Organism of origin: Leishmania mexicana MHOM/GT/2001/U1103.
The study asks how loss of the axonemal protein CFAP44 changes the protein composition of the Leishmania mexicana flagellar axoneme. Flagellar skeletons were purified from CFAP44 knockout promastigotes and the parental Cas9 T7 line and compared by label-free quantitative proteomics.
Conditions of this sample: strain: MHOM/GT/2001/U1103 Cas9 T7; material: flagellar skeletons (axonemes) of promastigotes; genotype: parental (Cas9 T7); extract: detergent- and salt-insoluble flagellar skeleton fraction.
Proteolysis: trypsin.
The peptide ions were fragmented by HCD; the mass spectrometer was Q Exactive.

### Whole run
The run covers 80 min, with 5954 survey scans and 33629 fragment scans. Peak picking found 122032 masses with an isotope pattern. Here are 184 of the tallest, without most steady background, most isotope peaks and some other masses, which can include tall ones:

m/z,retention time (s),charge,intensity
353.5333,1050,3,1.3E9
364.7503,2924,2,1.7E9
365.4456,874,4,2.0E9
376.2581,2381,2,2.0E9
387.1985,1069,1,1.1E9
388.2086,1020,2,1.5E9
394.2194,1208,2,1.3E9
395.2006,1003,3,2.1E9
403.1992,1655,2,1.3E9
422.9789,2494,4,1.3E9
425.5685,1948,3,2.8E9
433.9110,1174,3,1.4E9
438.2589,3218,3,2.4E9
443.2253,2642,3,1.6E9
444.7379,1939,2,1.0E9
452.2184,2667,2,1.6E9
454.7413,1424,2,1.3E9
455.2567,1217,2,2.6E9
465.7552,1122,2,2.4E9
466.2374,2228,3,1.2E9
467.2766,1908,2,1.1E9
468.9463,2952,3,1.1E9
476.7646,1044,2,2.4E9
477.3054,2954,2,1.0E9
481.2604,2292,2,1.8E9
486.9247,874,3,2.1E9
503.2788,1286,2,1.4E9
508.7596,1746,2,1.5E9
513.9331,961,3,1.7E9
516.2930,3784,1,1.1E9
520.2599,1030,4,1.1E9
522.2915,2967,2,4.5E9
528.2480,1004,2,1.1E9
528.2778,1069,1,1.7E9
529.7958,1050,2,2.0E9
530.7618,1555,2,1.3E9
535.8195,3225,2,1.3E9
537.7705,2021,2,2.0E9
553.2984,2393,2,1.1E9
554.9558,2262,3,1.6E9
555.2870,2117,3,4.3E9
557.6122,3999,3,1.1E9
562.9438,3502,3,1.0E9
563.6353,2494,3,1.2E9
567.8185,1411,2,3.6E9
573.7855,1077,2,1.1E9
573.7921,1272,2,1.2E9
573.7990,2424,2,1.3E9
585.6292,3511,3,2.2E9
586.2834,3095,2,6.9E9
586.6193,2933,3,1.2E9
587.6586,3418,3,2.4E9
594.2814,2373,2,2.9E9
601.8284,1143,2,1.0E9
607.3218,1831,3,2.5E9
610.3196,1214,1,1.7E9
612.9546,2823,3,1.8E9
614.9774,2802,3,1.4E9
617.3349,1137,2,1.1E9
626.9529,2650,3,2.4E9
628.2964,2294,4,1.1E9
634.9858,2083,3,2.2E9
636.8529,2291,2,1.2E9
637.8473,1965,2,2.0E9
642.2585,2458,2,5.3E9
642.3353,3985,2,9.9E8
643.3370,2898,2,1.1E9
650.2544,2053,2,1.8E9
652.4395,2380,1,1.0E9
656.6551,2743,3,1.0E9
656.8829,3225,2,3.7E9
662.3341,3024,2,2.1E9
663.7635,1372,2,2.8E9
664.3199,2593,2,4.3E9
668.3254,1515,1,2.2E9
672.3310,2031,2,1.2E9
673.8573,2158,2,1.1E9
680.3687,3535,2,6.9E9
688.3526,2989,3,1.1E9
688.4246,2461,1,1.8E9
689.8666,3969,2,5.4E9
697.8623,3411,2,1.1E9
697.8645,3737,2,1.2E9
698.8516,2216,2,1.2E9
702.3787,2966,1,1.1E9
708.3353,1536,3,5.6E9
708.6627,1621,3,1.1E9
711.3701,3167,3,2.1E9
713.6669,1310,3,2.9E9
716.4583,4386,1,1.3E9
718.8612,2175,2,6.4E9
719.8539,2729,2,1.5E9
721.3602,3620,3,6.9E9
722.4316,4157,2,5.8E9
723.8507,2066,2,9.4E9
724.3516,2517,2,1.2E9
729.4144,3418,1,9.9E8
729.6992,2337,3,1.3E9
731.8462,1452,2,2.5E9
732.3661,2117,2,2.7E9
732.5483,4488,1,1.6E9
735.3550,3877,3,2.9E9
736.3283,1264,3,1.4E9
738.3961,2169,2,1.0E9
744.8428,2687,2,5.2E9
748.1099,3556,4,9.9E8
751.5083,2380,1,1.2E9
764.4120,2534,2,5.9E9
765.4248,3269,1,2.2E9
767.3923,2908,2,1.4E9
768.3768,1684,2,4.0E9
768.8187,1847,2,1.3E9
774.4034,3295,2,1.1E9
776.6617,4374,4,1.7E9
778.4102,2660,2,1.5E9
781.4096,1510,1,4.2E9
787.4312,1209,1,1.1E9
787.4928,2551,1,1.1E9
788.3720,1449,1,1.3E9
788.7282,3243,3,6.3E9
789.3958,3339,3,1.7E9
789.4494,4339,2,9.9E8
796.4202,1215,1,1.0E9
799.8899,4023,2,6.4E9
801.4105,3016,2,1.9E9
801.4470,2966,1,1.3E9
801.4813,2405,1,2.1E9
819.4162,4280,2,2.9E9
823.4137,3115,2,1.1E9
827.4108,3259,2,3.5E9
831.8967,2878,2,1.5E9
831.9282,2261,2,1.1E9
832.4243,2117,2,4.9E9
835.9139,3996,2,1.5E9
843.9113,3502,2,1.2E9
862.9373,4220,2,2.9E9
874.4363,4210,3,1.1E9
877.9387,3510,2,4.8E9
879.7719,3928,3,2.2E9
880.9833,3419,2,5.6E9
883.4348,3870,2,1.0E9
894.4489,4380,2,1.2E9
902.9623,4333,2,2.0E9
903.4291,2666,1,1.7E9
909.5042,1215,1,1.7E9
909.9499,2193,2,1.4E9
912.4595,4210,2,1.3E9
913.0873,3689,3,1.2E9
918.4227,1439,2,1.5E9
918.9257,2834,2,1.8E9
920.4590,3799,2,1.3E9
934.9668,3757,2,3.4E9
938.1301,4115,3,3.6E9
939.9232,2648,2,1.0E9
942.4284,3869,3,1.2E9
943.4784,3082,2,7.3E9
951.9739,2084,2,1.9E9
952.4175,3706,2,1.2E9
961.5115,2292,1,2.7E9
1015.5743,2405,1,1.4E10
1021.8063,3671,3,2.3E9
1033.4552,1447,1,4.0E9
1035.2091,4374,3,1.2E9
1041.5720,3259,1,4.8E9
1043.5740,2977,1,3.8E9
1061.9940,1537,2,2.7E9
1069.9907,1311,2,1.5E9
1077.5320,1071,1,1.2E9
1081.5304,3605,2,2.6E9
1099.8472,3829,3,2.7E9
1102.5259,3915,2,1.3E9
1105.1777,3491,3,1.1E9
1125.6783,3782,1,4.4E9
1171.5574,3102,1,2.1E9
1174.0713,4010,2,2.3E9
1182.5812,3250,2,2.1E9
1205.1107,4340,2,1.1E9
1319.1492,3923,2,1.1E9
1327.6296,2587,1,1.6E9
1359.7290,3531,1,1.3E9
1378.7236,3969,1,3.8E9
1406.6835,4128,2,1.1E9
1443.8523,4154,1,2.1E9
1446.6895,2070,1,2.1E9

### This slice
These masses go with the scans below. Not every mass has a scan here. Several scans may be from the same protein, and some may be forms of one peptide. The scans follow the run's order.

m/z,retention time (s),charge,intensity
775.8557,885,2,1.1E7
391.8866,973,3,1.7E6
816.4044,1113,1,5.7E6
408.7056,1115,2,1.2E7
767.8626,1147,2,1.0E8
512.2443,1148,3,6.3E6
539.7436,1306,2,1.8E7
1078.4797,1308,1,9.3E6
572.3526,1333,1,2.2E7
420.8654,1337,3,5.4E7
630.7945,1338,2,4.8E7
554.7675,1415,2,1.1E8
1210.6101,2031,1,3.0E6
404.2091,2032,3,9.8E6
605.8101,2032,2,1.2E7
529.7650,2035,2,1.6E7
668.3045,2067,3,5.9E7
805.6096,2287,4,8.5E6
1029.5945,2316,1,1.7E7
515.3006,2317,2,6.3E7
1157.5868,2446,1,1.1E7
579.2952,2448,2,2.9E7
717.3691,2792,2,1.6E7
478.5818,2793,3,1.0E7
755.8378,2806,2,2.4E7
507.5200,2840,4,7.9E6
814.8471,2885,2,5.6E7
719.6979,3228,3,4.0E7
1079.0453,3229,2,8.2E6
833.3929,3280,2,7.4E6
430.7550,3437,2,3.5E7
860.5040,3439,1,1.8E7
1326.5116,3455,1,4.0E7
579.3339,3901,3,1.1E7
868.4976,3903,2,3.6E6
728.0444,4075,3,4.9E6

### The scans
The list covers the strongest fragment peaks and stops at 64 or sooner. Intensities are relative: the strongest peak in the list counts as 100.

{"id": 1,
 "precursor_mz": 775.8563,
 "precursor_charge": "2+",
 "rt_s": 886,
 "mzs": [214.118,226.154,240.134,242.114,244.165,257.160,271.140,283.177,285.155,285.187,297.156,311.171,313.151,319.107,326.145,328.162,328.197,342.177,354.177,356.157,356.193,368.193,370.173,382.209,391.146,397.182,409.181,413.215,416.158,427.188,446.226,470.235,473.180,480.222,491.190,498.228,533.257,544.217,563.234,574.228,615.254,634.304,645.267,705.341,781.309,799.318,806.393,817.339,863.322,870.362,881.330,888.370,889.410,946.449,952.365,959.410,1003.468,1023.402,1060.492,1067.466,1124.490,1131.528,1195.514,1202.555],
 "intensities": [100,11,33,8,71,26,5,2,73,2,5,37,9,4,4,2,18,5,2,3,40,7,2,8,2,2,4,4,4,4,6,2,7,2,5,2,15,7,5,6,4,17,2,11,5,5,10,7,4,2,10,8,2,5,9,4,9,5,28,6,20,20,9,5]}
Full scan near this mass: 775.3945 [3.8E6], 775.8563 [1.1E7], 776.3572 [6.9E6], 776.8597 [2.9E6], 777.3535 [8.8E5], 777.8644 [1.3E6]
Marked peaks:
244.165  y_2 +PK
446.226  y_4 +SD
533.257  y_5 +S
634.304  y_6 +T
705.341  y_7 +A
806.393  y_8 +T
1067.466  y_11 +GGM(ox)
1124.490  y_12 +G
214.118  b_3 +AAA
285.155  b_4 +A
356.193  b_5 +A
226.154  y_2-H2O
946.449  y_10-CH4SO
1003.468  y_11-CH4SO
1060.492  y_12-CH4SO
1131.528  y_13-CH4SO
257.160  a_4
328.197  a_5
271.140  int(AAAG)
319.107  int(GGGM(ox))
391.146  int(TSSD)
Suggested sequence: AAAAAAGGGM(ox)TATSSDPK
Estimated confidence: 99%
From: Uncharacterized protein (LMXM_36_4460, E9ATN0)

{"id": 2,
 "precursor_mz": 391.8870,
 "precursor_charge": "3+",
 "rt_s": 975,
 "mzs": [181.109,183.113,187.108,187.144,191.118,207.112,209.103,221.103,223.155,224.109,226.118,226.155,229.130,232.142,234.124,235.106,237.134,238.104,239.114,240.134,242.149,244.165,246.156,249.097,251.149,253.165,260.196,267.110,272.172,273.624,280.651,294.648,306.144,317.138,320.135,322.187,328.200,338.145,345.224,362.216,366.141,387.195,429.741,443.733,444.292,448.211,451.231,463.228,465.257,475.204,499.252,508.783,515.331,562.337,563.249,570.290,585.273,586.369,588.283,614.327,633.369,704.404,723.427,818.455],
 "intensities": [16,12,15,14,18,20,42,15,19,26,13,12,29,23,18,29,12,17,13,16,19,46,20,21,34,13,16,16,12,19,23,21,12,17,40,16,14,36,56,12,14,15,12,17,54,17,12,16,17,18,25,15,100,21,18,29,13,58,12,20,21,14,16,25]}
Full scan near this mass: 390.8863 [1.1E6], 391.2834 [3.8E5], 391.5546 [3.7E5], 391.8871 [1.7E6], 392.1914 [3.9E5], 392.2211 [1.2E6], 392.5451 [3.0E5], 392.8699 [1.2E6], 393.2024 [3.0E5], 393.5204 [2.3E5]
Marked peaks:
246.156  y_2 +AR
345.224  y_3 +V
444.292  y_4 +V
515.331  y_5 +A
586.369  y_6 +A
723.427  y_7 +H
362.216  y_7++
251.149  b_2 +LH
322.187  b_3 +A
451.231  b_4 +E
226.118  b_4++
588.283  b_5 +H
294.648  b_5++
229.130  y_2-NH3
328.200  y_3-NH3
223.155  a_2
242.149  int(AAV)
320.135  int(HAE-H2O)
338.145  int(HAE)
475.204  int(HAEH)
Suggested sequence: LHAEHAAVVAR
Estimated confidence: 99%
From: Uncharacterized protein (LMXM_09_0450, E9AMP6)

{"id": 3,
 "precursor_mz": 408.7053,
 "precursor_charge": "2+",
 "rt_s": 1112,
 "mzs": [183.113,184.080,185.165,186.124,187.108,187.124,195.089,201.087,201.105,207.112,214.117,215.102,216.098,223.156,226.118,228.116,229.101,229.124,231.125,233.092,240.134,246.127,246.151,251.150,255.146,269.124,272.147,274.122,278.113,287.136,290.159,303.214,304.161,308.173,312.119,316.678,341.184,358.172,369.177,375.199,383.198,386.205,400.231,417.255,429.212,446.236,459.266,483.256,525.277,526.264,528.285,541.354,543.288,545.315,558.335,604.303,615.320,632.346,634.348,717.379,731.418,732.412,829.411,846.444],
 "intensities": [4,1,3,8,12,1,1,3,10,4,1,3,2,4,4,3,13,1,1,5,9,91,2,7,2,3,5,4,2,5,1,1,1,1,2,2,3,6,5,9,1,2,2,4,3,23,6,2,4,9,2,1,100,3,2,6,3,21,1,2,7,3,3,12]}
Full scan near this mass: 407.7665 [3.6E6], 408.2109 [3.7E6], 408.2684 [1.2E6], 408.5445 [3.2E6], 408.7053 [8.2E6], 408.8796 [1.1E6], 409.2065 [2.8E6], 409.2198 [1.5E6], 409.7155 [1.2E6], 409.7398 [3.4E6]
Marked peaks:
304.161  y_2 +ER
375.199  y_3 +A
446.236  y_4 +A
543.288  y_5 +P
272.147  y_5++
274.122  b_2 +C(cam)L
287.136  y_2-NH3
358.172  y_3-NH3
429.212  y_4-NH3
525.277  y_5-H2O
526.264  y_5-NH3
246.127  a_2
201.087  int(AE)
240.134  int(PAA)
369.177  int(PAAE)
Suggested sequence: C(cam)LPAAER
Estimated confidence: 98%
From: Uncharacterized protein (LMXM_36_4460, E9ATN0)

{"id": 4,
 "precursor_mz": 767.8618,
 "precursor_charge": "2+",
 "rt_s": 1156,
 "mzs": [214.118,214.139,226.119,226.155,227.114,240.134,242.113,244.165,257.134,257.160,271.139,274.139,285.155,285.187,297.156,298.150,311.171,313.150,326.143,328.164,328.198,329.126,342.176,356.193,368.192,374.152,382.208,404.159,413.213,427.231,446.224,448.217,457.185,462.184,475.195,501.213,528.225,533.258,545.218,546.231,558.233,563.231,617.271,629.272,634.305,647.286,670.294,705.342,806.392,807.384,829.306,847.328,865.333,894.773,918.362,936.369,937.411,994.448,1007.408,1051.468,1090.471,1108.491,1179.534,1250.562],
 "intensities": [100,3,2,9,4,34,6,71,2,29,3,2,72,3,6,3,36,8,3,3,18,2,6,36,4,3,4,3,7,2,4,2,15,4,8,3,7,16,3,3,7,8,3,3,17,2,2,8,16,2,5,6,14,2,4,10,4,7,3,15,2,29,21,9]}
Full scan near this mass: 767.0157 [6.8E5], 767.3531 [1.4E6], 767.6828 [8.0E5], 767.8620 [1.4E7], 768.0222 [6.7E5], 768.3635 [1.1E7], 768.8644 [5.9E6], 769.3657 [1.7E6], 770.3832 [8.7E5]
Compared with scan 1, the neutral mass is about 15.99 Da lighter. Recurring here: that scan's b_4, b_5, y_2, y_4, y_5, y_6, y_7 and y_8. Moved by the same mass: scan 1's y_11 to 1051.468, y_12 to 1108.491.
Marked peaks:
244.165  y_2 +PK
446.224  y_4 +SD
533.258  y_5 +S
634.305  y_6 +T
705.342  y_7 +A
806.392  y_8 +T
994.448  y_10 +GM
1051.468  y_11 +G
1108.491  y_12 +G
1179.534  y_13 +A
1250.562  y_14 +A
214.118  b_3 +AAA
285.155  b_4 +A
356.193  b_5 +A
427.231  b_6 +A
226.155  y_2-H2O
617.271  y_6-NH3
1090.471  y_12-H2O
546.231  y_12-NH3++
257.160  a_4
328.198  a_5
271.139  int(AAAG)
274.139  int(TAT)
Suggested sequence: AAAAAAGGGMTATSSDPK
Estimated confidence: 99%
From: Uncharacterized protein (LMXM_36_4460, E9ATN0)

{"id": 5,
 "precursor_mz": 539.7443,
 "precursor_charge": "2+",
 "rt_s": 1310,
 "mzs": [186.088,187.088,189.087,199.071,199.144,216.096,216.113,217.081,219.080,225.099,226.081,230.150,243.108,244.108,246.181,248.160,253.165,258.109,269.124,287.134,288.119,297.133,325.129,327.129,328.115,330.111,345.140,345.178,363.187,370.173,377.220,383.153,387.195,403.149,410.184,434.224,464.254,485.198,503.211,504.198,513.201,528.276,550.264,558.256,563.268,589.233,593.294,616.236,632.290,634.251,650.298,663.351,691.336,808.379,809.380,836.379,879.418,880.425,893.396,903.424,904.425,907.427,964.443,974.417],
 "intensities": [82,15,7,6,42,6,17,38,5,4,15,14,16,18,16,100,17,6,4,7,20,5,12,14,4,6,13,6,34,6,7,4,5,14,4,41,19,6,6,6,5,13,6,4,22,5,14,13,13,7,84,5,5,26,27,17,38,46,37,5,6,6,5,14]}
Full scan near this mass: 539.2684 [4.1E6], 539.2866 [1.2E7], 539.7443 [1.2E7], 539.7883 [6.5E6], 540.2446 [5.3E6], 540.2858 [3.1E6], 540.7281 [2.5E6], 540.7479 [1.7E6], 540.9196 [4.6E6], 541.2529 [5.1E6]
Marked peaks:
248.160  y_2 +TK
363.187  y_3 +D
434.224  y_4 +A
563.268  y_5 +E
650.298  y_6 +S
836.379  y_7 +W
893.396  y_8 +G
964.443  y_9 +A
186.088  b_2 +NA
243.108  b_3 +G
230.150  y_2-H2O
345.178  y_3-H2O
632.290  y_6-H2O
410.184  y_7-NH3++
225.099  b_3-H2O
226.081  b_3-NH3
189.087  int(SE-CO)
199.071  int(SE-H2O)
216.113  int(GW-CO)
217.081  int(SE)
244.108  int(GW)
288.119  int(SEA)
403.149  int(SEAD)
Suggested sequence: NAGWSEADTK
Estimated confidence: 99%
From: Uncharacterized protein (LMXM_36_4460, E9ATN0)
Likely interfering peptide: VVASQESMVK (2+), giving b_2 199.144, y_2 246.181, y_3 377.220, y_4 464.254, y_5 593.294, y_8 879.418

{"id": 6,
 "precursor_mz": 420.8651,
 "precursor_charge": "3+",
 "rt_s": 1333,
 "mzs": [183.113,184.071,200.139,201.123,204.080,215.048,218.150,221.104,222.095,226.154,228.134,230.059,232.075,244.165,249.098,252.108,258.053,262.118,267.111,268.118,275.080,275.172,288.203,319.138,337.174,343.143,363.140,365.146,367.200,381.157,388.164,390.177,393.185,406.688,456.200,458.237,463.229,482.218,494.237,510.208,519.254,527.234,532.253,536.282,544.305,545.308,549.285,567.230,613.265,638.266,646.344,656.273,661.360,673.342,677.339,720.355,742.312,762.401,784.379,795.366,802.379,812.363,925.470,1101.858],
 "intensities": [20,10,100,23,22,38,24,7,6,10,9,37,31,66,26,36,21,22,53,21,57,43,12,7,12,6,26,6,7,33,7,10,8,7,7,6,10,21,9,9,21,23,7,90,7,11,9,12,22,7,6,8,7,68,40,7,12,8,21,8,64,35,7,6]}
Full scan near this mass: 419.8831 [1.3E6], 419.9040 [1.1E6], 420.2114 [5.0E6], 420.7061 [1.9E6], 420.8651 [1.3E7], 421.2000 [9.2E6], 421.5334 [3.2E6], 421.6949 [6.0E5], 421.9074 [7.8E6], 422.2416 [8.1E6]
Marked peaks:
218.150  y_2 +AK
275.172  y_3 +G
536.282  y_5 +NF
673.342  y_6 +H
337.174  y_6++
802.379  y_7 +E
458.237  y_8++ +I
232.075  b_2 +AC(cam)
200.139  y_2-H2O
201.123  y_2-NH3
519.254  y_5-NH3
784.379  y_7-H2O
393.185  y_7-NH3++
204.080  a_2
319.138  int(NFG)
388.164  int(C(cam)NI)
390.177  int(NFGA)
456.200  int(HNFG)
494.237  int(NIEH)
Suggested sequence: AC(cam)NIEHNFGAK
Estimated confidence: 99%
From: Uncharacterized protein (LMXM_36_4460, E9ATN0)

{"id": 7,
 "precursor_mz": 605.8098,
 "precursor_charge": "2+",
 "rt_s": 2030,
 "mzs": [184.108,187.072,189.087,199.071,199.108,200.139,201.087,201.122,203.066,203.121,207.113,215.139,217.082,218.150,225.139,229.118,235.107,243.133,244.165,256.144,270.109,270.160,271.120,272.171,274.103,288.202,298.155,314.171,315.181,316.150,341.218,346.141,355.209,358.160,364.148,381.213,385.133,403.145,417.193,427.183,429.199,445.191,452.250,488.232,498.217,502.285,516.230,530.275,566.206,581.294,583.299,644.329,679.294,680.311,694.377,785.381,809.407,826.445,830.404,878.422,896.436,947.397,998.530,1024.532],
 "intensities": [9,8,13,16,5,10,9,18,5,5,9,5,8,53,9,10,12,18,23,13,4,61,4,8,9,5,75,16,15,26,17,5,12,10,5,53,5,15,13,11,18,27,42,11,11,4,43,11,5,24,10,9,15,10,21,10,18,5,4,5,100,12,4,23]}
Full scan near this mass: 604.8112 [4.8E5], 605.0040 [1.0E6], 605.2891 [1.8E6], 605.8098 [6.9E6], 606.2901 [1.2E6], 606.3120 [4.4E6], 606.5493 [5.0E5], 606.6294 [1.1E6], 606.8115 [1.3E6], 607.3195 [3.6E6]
Marked peaks:
218.150  y_2 +AK
381.213  y_3 +Y
452.250  y_4 +A
581.294  y_5 +E
694.377  y_6 +I
809.407  y_7 +D
896.436  y_8 +S
1024.532  y_9 +K
315.181  b_2 +WK
830.404  b_7
200.139  y_2-H2O
201.122  y_2-NH3
878.422  y_8-H2O
298.155  b_2-NH3
488.232  b_8-H2O++
201.087  int(EA)
203.066  int(SD)
207.113  int(AY-CO)
215.139  int(IE-CO)
229.118  int(DI)
235.107  int(AY)
243.133  int(IE)
314.171  int(IEA)
316.150  int(SDI)
346.141  int(EAY-H2O)
358.160  int(DIE)
364.148  int(EAY)
429.199  int(DIEA)
445.191  int(SDIE)
Suggested sequence: WKSDIEAYAK
Estimated confidence: 99%
From: Uncharacterized protein (LMXM_36_4460, E9ATN0)

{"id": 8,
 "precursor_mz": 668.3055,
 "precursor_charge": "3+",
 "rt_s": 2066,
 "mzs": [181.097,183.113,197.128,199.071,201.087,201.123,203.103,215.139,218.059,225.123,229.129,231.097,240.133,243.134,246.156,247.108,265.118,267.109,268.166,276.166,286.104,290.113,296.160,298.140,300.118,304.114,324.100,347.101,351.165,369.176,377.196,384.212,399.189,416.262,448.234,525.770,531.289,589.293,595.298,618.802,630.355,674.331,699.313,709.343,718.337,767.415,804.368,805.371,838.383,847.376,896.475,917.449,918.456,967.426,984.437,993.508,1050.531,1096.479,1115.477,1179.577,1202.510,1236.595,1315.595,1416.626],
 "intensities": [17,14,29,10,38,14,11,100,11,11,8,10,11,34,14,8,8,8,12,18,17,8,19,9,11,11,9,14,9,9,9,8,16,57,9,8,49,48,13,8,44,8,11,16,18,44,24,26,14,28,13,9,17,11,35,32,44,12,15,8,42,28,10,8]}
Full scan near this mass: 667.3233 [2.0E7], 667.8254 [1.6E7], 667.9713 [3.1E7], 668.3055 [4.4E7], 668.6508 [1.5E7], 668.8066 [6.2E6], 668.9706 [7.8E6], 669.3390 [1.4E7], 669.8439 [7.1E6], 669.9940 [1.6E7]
Marked peaks:
246.156  y_2 +AR
416.262  y_4 +AV
531.289  y_5 +D
630.355  y_6 +V
767.415  y_7 +H
384.212  y_7++
993.508  y_9 +PE
1050.531  y_10 +G
525.770  y_10++
1179.577  y_11 +E
1236.595  y_12 +G
618.802  y_12++
243.134  b_2 +EL
229.129  y_2-NH3
225.123  b_2-H2O
296.160  b_3-H2O
215.139  a_2
201.087  int(AE)
218.059  int(C(cam)G)
267.109  int(EH)
324.100  int(YC(cam))
347.101  int(C(cam)GE)
Suggested sequence: ELAEYC(cam)GEGPEHVDAVAR with an M+1 precursor
Estimated confidence: 99%
From: Uncharacterized protein (LMXM_36_4460, E9ATN0)

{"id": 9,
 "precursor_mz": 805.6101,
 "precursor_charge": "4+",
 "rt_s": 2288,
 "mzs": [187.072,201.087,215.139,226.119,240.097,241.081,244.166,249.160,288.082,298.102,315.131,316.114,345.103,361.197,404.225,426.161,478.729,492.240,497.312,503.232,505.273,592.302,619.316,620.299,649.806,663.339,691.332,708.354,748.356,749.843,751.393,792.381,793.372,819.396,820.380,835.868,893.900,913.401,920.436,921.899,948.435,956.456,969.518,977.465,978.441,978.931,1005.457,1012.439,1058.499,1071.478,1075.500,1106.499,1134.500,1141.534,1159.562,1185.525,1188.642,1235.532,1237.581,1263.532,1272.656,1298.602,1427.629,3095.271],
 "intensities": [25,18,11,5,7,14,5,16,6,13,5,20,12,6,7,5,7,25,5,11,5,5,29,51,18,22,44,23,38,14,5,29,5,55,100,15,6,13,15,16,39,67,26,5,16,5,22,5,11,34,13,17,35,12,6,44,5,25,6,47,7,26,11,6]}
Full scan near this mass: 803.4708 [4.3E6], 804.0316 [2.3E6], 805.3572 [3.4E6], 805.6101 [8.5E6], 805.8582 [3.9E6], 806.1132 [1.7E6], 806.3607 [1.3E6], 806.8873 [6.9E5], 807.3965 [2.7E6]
Marked peaks:
404.225  y_4
505.273  y_5 +T
619.316  y_6 +N
748.356  y_7 +E
819.396  y_8 +A
956.456  y_9 +H
478.729  y_9++
1071.478  y_10 +D
1185.525  y_11 +N
1298.602  y_12 +L
649.806  y_12++
749.843  y_14++ +AE
835.868  y_16++ +GD
921.899  y_18++ +GD
978.441  y_19++ +L
361.197  b_3 +RGF
492.240  b_4 +M
620.299  b_5 +Q
691.332  b_6 +A
820.380  b_7 +E
948.435  b_8 +Q
1005.457  b_9 +G
503.232  b_9++
1134.500  b_10 +E
1263.532  b_11 +E
592.302  a_5
663.339  a_6
792.381  a_7
920.436  a_8
977.465  a_9
1106.499  a_10
187.072  int(GE)
201.087  int(AE)
288.082  int(DGD)
298.102  int(GEE-H2O)
315.131  int(EQG)
316.114  int(GEE)
345.103  int(GDGD)
Suggested sequence: RGFMQAEQGEELGDGDAELNDHAENTTGAR with an M+1 precursor
Estimated confidence: 99%
From: Uncharacterized protein (LMXM_33_2080, E9B4Z3)

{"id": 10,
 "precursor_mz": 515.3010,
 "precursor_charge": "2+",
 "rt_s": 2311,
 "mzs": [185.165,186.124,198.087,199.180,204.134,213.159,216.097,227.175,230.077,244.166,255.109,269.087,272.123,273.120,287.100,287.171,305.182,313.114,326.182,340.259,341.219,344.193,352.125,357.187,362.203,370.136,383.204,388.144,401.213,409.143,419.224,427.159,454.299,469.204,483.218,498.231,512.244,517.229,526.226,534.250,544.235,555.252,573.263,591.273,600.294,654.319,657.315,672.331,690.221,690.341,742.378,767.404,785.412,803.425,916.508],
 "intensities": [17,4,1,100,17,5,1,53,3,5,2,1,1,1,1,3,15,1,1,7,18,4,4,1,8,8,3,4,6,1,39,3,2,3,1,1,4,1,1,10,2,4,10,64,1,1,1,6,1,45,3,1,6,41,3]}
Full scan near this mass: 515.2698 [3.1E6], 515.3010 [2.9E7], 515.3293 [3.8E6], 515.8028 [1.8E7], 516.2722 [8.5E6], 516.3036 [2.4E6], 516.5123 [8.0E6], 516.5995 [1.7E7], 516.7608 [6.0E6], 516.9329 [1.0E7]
Marked peaks:
204.134  y_2 +GK
305.182  y_3 +T
362.203  y_4 +G
419.224  y_5 +G
534.250  y_6 +D
591.273  y_7 +G
690.341  y_8 +V
803.425  y_9 +L
916.508  y_10 +I
227.175  b_2 +LI
340.259  b_3 +L
186.124  y_2-H2O
287.171  y_3-H2O
344.193  y_4-H2O
401.213  y_5-H2O
517.229  y_6-NH3
573.263  y_7-H2O
672.331  y_8-H2O
785.412  y_9-H2O
199.180  a_2
185.165  int(LV-CO)
198.087  int(GGT-H2O)
213.159  int(LV)
216.097  int(GGT)
230.077  int(GDG)
272.123  int(VGD)
273.120  int(GGTG)
287.100  int(GDGG)
Suggested sequence: LILVGDGGTGK
Estimated confidence: 99%
From: GTP-binding nuclear protein (LMXM_25_1420, E9AXM1)

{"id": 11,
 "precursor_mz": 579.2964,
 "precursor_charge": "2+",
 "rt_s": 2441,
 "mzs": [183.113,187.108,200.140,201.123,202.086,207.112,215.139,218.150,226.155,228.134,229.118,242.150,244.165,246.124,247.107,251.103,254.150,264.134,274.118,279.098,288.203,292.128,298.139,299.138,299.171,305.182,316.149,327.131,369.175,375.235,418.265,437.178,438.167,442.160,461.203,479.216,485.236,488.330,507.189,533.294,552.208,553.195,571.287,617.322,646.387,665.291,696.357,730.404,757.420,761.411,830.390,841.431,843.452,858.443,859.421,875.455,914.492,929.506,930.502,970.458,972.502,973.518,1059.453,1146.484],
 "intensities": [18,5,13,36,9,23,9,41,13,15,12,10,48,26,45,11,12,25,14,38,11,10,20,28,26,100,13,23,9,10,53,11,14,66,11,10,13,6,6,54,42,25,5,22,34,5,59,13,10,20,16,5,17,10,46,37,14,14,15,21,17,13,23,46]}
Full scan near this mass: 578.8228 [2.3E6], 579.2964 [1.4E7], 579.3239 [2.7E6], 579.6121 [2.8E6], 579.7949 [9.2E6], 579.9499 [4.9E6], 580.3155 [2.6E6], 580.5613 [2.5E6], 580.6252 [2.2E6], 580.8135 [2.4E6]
Marked peaks:
218.150  y_2 +AK
305.182  y_3 +S
418.265  y_4 +I
533.294  y_5 +D
696.357  y_6 +Y
859.421  y_7 +Y
299.171  b_3 +GLQ
200.140  y_2-H2O
201.123  y_2-NH3
970.458  y_8-NH3
485.236  y_8-H2O++
298.139  int(DIS-H2O)
316.149  int(DIS)
442.160  int(YYD)
479.216  int(YDIS)
Suggested sequence: GLQYYDISAK
Estimated confidence: 99%
From: GTP-binding nuclear protein (LMXM_25_1420, E9AXM1)

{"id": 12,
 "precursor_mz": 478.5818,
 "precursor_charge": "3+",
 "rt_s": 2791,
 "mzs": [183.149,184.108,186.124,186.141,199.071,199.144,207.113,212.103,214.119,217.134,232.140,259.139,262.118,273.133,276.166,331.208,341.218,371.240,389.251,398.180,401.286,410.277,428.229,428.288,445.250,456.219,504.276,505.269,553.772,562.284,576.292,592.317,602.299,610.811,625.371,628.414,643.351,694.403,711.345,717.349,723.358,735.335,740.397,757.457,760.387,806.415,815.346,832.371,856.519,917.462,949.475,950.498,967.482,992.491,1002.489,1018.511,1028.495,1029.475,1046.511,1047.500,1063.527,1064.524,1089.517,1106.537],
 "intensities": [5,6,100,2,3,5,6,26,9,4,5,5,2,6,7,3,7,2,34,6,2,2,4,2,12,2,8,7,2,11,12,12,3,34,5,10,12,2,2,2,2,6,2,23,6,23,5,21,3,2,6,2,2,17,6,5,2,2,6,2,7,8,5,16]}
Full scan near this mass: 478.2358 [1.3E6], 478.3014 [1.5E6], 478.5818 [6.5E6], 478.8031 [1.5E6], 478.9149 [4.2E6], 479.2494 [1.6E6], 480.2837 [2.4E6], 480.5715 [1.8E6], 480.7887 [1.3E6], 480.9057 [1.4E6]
Marked peaks:
276.166  y_2 +TR
389.251  y_3 +I
504.276  y_4 +D
505.269  y_7++ +WYR
562.284  y_8++ +N
610.811  y_9++ +P
214.119  b_2 +NV
259.139  y_2-NH3
371.240  y_3-H2O
643.351  y_5-NH3
806.415  y_6-NH3
992.491  y_7-NH3
1106.537  y_8-NH3
553.772  y_8-NH3++
602.299  y_9-NH3++
186.124  a_2
184.108  int(PN-CO)
212.103  int(PN)
398.180  int(PNW)
717.349  int(PNWYR)
832.371  int(PNWYRD)
Suggested sequence: NVPNWYRDITR
Estimated confidence: 99%
From: GTP-binding nuclear protein (LMXM_25_1420, E9AXM1)

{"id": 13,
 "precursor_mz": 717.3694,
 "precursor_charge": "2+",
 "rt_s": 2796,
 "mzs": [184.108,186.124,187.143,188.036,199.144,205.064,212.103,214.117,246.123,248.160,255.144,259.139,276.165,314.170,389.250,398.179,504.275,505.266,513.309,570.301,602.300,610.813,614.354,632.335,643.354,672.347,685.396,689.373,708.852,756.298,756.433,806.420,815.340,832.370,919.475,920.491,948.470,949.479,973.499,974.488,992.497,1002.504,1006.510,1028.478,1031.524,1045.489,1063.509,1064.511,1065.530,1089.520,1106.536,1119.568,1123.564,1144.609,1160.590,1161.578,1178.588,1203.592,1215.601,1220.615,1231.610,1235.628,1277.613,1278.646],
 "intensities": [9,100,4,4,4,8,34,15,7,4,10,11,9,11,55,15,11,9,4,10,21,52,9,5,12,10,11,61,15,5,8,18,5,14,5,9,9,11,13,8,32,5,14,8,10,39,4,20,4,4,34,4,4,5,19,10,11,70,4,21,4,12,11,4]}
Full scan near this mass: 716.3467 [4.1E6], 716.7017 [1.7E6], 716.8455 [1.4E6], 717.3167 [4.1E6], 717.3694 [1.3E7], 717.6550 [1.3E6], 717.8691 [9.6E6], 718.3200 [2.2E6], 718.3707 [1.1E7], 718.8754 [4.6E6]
The same neutral mass as scan 12, at another charge and at about the same time. The peaks in common include scan 12's b_2, y_2, y_3, y_4, y_7++ and y_9++.
Marked peaks:
276.165  y_2 +TR
389.250  y_3 +I
504.275  y_4 +D
505.266  y_7++ +WYR
1123.564  y_8 +N
1220.615  y_9 +P
610.813  y_9++
214.117  b_2 +NV
1045.489  b_8
259.139  y_2-NH3
643.354  y_5-NH3
806.420  y_6-NH3
992.497  y_7-NH3
1106.536  y_8-NH3
1203.592  y_9-NH3
602.300  y_9-NH3++
1028.478  b_8-NH3
186.124  a_2
708.852  precursor-NH3++
184.108  int(PN-CO)
212.103  int(PN)
398.179  int(PNW)
832.370  int(PNWYRD)
Suggested sequence: NVPNWYRDITR
Estimated confidence: 99%
From: GTP-binding nuclear protein (LMXM_25_1420, E9AXM1)

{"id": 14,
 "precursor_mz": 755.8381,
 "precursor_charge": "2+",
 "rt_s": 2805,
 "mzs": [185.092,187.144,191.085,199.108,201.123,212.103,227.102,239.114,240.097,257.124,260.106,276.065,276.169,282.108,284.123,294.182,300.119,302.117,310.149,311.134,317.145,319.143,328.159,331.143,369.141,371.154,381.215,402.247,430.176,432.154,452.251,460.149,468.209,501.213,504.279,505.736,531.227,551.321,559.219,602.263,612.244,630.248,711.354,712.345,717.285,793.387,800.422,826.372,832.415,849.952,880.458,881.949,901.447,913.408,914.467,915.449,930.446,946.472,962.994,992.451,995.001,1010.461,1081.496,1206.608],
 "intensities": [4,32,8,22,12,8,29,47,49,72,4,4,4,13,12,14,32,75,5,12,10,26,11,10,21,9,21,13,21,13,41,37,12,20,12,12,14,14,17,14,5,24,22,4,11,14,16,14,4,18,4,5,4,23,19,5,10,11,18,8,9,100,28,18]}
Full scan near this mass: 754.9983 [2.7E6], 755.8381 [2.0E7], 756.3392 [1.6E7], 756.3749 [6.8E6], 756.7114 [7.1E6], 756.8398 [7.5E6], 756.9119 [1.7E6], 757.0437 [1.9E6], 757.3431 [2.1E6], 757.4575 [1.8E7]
Marked peaks:
294.182  y_2 +FK
381.215  y_3 +S
452.251  y_4 +A
551.321  y_5 +V
711.354  y_6 +C(cam)
826.372  y_7 +D
913.408  y_8 +S
1010.461  y_9 +P
505.736  y_9++
1081.496  y_10 +A
302.117  b_2 +(ac)-MQ
430.176  b_3 +Q
501.213  b_4 +A
276.169  y_2-H2O
992.451  y_9-H2O
282.108  int(PSD-H2O)
300.119  int(PSD)
328.159  int(QQA)
331.143  int(C(cam)VA)
371.154  int(APSD)
460.149  int(PSDC(cam))
559.219  int(PSDC(cam)V)
Suggested sequence: (ac)-MQQAPSDC(cam)VASFK
Estimated confidence: 99%
From: GTP-binding nuclear protein (LMXM_25_1420, E9AXM1)

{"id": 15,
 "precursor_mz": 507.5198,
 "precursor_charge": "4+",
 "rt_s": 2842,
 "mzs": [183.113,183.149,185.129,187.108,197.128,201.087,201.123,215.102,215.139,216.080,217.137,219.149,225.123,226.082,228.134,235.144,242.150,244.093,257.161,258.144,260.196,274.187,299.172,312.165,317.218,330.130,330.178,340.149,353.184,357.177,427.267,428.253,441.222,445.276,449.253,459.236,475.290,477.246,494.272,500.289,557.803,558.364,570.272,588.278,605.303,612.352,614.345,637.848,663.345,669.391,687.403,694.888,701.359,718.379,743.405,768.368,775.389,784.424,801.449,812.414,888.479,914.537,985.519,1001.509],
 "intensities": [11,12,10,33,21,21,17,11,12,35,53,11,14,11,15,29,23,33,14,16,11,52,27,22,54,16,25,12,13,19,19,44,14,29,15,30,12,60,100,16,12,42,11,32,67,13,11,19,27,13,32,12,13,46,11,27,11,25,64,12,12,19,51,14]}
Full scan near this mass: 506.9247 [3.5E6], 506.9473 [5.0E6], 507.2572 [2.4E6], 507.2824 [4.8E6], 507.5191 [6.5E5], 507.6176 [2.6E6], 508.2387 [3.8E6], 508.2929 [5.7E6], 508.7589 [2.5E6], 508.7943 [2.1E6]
Marked peaks:
775.389  y_6
888.479  y_7 +L
985.519  y_8 +P
718.379  y_12++
235.144  a_2
Suggested sequence: YVATVGVDVHPLTFHTNR with an M+1 precursor
Estimated confidence: 50%
Other candidates: none of these (prob. 50%)
From: GTP-binding nuclear protein (LMXM_25_1420, E9AXM1), if the peptide is right

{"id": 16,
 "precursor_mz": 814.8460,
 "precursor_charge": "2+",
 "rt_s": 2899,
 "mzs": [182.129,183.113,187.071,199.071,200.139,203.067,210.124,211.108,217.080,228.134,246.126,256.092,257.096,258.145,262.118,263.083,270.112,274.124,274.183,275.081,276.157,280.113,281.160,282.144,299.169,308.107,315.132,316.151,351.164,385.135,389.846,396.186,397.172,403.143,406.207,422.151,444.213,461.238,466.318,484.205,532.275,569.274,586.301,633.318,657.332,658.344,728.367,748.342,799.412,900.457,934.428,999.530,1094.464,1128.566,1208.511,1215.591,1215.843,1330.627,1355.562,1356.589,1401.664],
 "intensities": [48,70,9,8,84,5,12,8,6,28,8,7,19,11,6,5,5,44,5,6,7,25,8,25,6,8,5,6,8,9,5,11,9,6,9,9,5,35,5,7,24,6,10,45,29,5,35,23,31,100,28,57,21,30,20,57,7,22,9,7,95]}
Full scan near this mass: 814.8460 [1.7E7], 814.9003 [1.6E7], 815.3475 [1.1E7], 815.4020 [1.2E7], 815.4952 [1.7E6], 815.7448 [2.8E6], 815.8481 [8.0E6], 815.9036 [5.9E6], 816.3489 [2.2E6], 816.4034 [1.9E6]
Marked peaks:
276.157  y_2 +EK
461.238  y_4 +GQ
532.275  y_5 +A
633.318  y_6 +T
748.342  y_7 +D
934.428  y_8 +W
1094.464  y_9 +C(cam)
1208.511  y_10 +N
1355.562  y_11 +F
274.124  b_2 +IC(cam)
258.145  y_2-H2O
444.213  y_4-NH3
246.126  a_2
315.132  int(GQE)
422.151  int(C(cam)FN)
Suggested sequence: IC(cam)FNC(cam)WDTAGQEK
Estimated confidence: 99%
From: GTP-binding nuclear protein (LMXM_25_1420, E9AXM1)
Likely interfering peptide: QVADSEVTAAAYTFR (2+), giving b_2 228.134, y_4 586.301, y_7 799.412, y_8 900.457, y_9 999.530, y_10 1128.566, y_12 1330.627, y_13 1401.664

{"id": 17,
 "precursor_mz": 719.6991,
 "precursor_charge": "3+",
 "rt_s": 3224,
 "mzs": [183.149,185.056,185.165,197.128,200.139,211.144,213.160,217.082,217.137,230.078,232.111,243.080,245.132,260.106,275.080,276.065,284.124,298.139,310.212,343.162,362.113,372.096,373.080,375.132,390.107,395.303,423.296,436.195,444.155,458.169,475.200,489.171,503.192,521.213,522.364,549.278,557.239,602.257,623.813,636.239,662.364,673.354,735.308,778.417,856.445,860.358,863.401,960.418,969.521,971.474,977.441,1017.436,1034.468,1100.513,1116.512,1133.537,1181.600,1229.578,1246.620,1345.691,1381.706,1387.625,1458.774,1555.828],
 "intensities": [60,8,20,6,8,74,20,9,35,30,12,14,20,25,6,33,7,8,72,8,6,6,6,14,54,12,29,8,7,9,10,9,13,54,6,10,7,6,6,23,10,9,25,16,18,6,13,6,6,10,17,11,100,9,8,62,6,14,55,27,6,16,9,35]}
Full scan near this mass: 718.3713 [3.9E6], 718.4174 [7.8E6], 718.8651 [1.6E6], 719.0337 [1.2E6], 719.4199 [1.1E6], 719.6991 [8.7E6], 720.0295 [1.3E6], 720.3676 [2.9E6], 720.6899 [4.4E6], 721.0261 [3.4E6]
Marked peaks:
521.213  y_4
636.239  y_5 +D
735.308  y_6 +V
863.401  y_7 +K
977.441  y_8 +N
1034.468  y_9 +G
1133.537  y_10 +V
1246.620  y_11 +L
623.813  y_11++
1345.691  y_12 +V
673.354  y_12++
1458.774  y_13 +I
1555.828  y_14 +P
778.417  y_14++
260.106  b_2 +VC(cam)
375.132  b_3 +D
489.171  b_4 +N
602.257  b_5 +I
960.418  y_8-NH3
1017.436  y_9-NH3
1116.512  y_10-NH3
232.111  a_2
183.149  int(IP-CO)
185.165  int(IV-CO)
211.144  int(IP)
213.160  int(IV)
230.078  int(DN)
276.065  int(C(cam)D)
310.212  int(PIV)
343.162  int(DNI)
390.107  int(C(cam)DN)
423.296  int(IPIV)
503.192  int(C(cam)DNI)
522.364  int(PIVLV)
Suggested sequence: VC(cam)DNIPIVLVGNKVDC(cam)ADR
Estimated confidence: 99%
From: GTP-binding nuclear protein (LMXM_25_1420, E9AXM1)

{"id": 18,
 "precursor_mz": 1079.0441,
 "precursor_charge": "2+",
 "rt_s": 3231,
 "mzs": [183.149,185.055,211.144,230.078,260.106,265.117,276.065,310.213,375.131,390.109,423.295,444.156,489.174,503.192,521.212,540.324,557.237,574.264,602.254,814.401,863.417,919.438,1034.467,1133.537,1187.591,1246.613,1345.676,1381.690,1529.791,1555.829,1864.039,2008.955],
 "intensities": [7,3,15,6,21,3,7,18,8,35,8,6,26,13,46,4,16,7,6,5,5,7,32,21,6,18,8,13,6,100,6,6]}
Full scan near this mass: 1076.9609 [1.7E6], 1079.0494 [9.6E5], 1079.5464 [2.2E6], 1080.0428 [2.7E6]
Same neutral mass as scan 17, at another charge and at about the same time. Recurring here: that scan's b_4, b_5, y_4, y_9, y_10, y_11, y_12 and y_14.
Marked peaks:
521.212  y_4
1034.467  y_9
1133.537  y_10 +V
1246.613  y_11 +L
1345.676  y_12 +V
1555.829  y_14 +PI
260.106  b_2 +VC(cam)
375.131  b_3 +D
489.174  b_4 +N
602.254  b_5 +I
574.264  a_5
183.149  int(IP-CO)
211.144  int(IP)
230.078  int(DN)
276.065  int(C(cam)D)
310.213  int(PIV)
390.109  int(C(cam)DN)
423.295  int(IPIV)
503.192  int(C(cam)DNI)
Suggested sequence: VC(cam)DNIPIVLVGNKVDC(cam)ADR
Estimated confidence: 99%
From: GTP-binding nuclear protein (LMXM_25_1420, E9AXM1)

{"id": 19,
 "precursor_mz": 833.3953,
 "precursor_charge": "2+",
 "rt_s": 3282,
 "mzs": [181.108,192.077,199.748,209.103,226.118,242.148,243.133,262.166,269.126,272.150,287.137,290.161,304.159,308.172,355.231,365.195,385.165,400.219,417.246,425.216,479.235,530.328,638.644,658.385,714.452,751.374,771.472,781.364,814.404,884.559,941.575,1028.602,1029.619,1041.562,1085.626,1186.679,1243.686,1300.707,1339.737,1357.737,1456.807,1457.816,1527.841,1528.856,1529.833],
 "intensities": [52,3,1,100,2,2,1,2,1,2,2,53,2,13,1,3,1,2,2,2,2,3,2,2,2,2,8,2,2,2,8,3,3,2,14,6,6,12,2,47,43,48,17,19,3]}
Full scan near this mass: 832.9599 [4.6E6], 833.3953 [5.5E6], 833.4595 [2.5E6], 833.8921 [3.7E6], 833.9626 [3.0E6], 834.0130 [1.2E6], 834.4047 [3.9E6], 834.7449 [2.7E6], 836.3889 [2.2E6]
Marked peaks: none
Suggested sequence: unidentified

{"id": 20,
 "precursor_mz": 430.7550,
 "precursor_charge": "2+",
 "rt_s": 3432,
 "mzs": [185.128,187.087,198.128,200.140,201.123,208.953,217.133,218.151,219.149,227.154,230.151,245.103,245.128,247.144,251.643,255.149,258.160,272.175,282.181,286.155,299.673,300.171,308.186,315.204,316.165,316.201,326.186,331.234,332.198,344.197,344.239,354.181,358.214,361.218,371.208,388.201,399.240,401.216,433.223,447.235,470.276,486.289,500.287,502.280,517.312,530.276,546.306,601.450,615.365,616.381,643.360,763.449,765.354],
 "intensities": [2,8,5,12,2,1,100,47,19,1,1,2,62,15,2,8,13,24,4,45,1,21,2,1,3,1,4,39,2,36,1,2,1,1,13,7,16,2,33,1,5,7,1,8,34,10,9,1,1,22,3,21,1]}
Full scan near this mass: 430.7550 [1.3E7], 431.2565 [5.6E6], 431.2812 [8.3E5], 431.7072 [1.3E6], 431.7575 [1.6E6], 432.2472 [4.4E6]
Marked peaks:
218.151  y_2 +AK
331.234  y_3 +L
517.312  y_4 +W
616.381  y_5 +V
763.449  y_6 +F
245.128  b_2 +PF
344.197  b_3 +V
530.276  b_4 +W
643.360  b_5 +L
200.140  y_2-H2O
201.123  y_2-NH3
500.287  y_4-NH3
326.186  b_3-H2O
217.133  a_2
316.201  a_3
502.280  a_4
615.365  a_5
185.128  int(LA)
219.149  int(FV-CO)
247.144  int(FV)
258.160  int(VW-CO)
272.175  int(WL-CO)
286.155  int(VW)
300.171  int(WL)
371.208  int(WLA)
399.240  int(VWL)
433.223  int(FVW)
470.276  int(VWLA)
546.306  int(FVWL)
Suggested sequence: PFVWLAK
Estimated confidence: 98%
From: GTP-binding nuclear protein (LMXM_25_1420, E9AXM1)

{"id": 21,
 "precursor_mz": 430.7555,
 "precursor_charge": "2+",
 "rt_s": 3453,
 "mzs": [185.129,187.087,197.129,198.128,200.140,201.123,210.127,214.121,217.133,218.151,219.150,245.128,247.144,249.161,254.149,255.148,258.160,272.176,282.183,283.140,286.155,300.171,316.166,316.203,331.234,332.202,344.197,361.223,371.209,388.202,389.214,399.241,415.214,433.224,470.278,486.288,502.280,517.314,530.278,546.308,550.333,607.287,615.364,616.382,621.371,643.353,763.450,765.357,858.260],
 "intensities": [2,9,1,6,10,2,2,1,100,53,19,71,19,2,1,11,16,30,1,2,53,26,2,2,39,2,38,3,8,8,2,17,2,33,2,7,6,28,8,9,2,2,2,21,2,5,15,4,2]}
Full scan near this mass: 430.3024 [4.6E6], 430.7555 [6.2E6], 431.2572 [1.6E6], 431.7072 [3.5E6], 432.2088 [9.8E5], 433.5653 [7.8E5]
Same precursor as scan 20 and at about the same time. The peaks in common include scan 20's b_2, b_3, b_4, y_2, y_3, y_4, y_5 and y_6.
Marked peaks:
218.151  y_2 +AK
331.234  y_3 +L
517.314  y_4 +W
616.382  y_5 +V
763.450  y_6 +F
245.128  b_2 +PF
344.197  b_3 +V
530.278  b_4 +W
200.140  y_2-H2O
201.123  y_2-NH3
217.133  a_2
316.203  a_3
502.280  a_4
185.129  int(LA)
219.150  int(FV-CO)
247.144  int(FV)
258.160  int(VW-CO)
272.176  int(WL-CO)
286.155  int(VW)
300.171  int(WL)
371.209  int(WLA)
399.241  int(VWL)
433.224  int(FVW)
470.278  int(VWLA)
546.308  int(FVWL)
Suggested sequence: PFVWLAK
Estimated confidence: 98%
From: GTP-binding nuclear protein (LMXM_25_1420, E9AXM1)

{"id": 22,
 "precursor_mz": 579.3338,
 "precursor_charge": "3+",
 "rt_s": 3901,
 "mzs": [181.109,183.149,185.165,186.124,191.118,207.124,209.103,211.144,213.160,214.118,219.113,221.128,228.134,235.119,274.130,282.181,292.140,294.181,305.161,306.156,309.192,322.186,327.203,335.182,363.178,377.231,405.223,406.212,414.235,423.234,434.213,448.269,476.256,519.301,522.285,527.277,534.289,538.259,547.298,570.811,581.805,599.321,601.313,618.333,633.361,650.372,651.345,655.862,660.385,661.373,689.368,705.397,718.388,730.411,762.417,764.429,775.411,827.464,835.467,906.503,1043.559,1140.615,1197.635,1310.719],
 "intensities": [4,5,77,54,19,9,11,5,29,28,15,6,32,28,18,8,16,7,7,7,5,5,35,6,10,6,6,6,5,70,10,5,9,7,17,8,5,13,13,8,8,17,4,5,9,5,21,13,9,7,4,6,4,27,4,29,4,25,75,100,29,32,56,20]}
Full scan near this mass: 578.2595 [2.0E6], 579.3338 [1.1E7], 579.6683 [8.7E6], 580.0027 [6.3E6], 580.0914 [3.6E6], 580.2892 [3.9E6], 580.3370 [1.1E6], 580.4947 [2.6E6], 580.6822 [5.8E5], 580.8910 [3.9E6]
Marked peaks:
322.186  y_2 +FR
423.234  y_3 +T
538.259  y_4 +D
651.345  y_5 +L
764.429  y_6 +L
835.467  y_7 +A
906.503  y_8 +A
1043.559  y_9 +H
522.285  y_9++
1140.615  y_10 +P
570.811  y_10++
1197.635  y_11 +G
599.321  y_11++
1310.719  y_12 +L
655.862  y_12++
705.397  y_13++ +V
762.417  y_14++ +N
213.160  b_2 +VL
327.203  b_3 +N
305.161  y_2-NH3
405.223  y_3-H2O
406.212  y_3-NH3
309.192  b_3-H2O
185.165  a_2
181.109  int(HA-CO)
186.124  int(NV-CO)
207.124  int(PH-CO)
209.103  int(HA)
214.118  int(NV)
228.134  int(LN)
235.119  int(PH)
292.140  int(GPH)
306.156  int(PHA)
363.178  int(GPHA)
Suggested sequence: VLNVLGPHAALLDTFR
Estimated confidence: 99%
From: Uncharacterized protein (LMXM_33_2080, E9B4Z3)

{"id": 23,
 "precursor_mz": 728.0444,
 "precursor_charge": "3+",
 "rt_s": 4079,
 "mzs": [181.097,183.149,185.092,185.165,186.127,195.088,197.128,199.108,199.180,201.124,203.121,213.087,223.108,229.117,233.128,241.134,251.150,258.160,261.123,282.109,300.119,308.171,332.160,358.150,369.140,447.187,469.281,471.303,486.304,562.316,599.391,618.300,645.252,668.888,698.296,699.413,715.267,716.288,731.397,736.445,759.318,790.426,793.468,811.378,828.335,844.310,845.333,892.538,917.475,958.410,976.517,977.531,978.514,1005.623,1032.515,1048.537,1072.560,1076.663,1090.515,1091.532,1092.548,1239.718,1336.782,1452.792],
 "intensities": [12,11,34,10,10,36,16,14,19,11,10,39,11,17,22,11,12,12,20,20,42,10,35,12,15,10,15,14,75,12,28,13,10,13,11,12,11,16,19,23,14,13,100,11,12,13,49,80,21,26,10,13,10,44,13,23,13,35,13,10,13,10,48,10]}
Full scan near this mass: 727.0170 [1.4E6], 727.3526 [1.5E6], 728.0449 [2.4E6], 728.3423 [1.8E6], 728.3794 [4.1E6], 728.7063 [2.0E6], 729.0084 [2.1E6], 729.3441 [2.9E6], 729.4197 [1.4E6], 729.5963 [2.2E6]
Marked peaks:
486.304  y_4
599.391  y_5 +L
736.445  y_6 +H
793.468  y_7 +G
892.538  y_8 +V
1005.623  y_9 +I
1076.663  y_10 +A
1239.718  y_11 +Y
1336.782  y_12 +P
668.888  y_12++
185.092  b_2 +SP
300.119  b_3 +D
258.160  y_2-H2O
186.127  y_3-H2O++
469.281  y_4-NH3
282.109  b_3-H2O
369.140  b_4-H2O
828.335  b_9-H2O
195.088  int(GH)
201.124  int(LD-CO)
213.087  int(PD)
229.117  int(LD)
233.128  int(PY-CO)
251.150  int(HL)
261.123  int(PY)
308.171  int(GHL)
332.160  int(PYA)
447.187  int(DPYA)
Suggested sequence: SPDSSSGLDPYAIVGHLPLTR
Estimated confidence: 99%
From: Uncharacterized protein (LMXM_33_2080, E9B4Z3)

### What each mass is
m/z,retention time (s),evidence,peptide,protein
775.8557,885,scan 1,AAAAAAGGGM(ox)TATSSDPK,Uncharacterized protein (E9ATN0)
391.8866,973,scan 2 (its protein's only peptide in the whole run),LHAEHAAVVAR,Uncharacterized protein (E9AMP6) (rests on one peptide)
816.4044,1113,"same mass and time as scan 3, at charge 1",C(cam)LPAAER,Uncharacterized protein (E9ATN0)
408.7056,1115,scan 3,C(cam)LPAAER,Uncharacterized protein (E9ATN0)
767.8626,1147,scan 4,AAAAAAGGGMTATSSDPK,Uncharacterized protein (E9ATN0)
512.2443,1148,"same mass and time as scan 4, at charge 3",AAAAAAGGGMTATSSDPK,Uncharacterized protein (E9ATN0)
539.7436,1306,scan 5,NAGWSEADTK,Uncharacterized protein (E9ATN0)
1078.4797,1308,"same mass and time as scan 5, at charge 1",NAGWSEADTK,Uncharacterized protein (E9ATN0)
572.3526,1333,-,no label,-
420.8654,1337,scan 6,AC(cam)NIEHNFGAK,Uncharacterized protein (E9ATN0)
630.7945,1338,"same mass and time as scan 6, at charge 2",AC(cam)NIEHNFGAK,Uncharacterized protein (E9ATN0)
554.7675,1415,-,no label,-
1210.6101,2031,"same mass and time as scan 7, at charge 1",WKSDIEAYAK,Uncharacterized protein (E9ATN0)
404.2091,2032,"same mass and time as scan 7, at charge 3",WKSDIEAYAK,Uncharacterized protein (E9ATN0)
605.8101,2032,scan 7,WKSDIEAYAK,Uncharacterized protein (E9ATN0)
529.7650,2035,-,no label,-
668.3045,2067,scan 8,ELAEYC(cam)GEGPEHVDAVAR with an M+1 precursor,Uncharacterized protein (E9ATN0)
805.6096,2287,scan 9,RGFMQAEQGEELGDGDAELNDHAENTTGAR with an M+1 precursor,Uncharacterized protein (E9B4Z3)
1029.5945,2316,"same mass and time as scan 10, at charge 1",LILVGDGGTGK,GTP-binding nuclear protein (E9AXM1)
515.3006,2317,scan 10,LILVGDGGTGK,GTP-binding nuclear protein (E9AXM1)
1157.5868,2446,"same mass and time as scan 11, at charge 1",GLQYYDISAK,GTP-binding nuclear protein (E9AXM1)
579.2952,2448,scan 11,GLQYYDISAK,GTP-binding nuclear protein (E9AXM1)
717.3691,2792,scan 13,NVPNWYRDITR,GTP-binding nuclear protein (E9AXM1)
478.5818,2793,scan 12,NVPNWYRDITR,GTP-binding nuclear protein (E9AXM1)
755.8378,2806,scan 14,(ac)-MQQAPSDC(cam)VASFK,GTP-binding nuclear protein (E9AXM1)
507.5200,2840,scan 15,YVATVGVDVHPLTFHTNR with an M+1 precursor (uncertain),"GTP-binding nuclear protein (E9AXM1), if the peptide is right"
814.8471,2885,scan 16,IC(cam)FNC(cam)WDTAGQEK,GTP-binding nuclear protein (E9AXM1)
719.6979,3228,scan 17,VC(cam)DNIPIVLVGNKVDC(cam)ADR,GTP-binding nuclear protein (E9AXM1)
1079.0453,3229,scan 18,VC(cam)DNIPIVLVGNKVDC(cam)ADR,GTP-binding nuclear protein (E9AXM1)
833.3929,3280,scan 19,no label,-
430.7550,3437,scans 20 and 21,PFVWLAK,GTP-binding nuclear protein (E9AXM1)
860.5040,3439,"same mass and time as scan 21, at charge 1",PFVWLAK,GTP-binding nuclear protein (E9AXM1)
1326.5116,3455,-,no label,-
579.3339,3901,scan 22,VLNVLGPHAALLDTFR,Uncharacterized protein (E9B4Z3)
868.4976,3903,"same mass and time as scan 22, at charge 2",VLNVLGPHAALLDTFR,Uncharacterized protein (E9B4Z3)
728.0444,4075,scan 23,SPDSSSGLDPYAIVGHLPLTR,Uncharacterized protein (E9B4Z3)

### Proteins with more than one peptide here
- Scans 1, 3, 4, 5, 6, 7 and 8: 6 peptides of Uncharacterized protein (LMXM_36_4460, E9ATN0). These scans cover residues 10-27, 49-76, 95-112 and 141-150 of its 160 residues.
- Scans 9, 22 and 23: 3 peptides of Uncharacterized protein (LMXM_33_2080, E9B4Z3). These scans cover residues 1100-1129, 1149-1164 and 1257-1277 of its 1882 residues.
- Scans 10, 11, 12, 13, 14, 16, 17, 18, 20 and 21: 7 peptides of GTP-binding nuclear protein (LMXM_25_1420, E9AXM1). These scans cover residues 1-24, 60-72, 101-130, 144-153 and 161-167 of its 216 residues. Scan 15 may belong here too.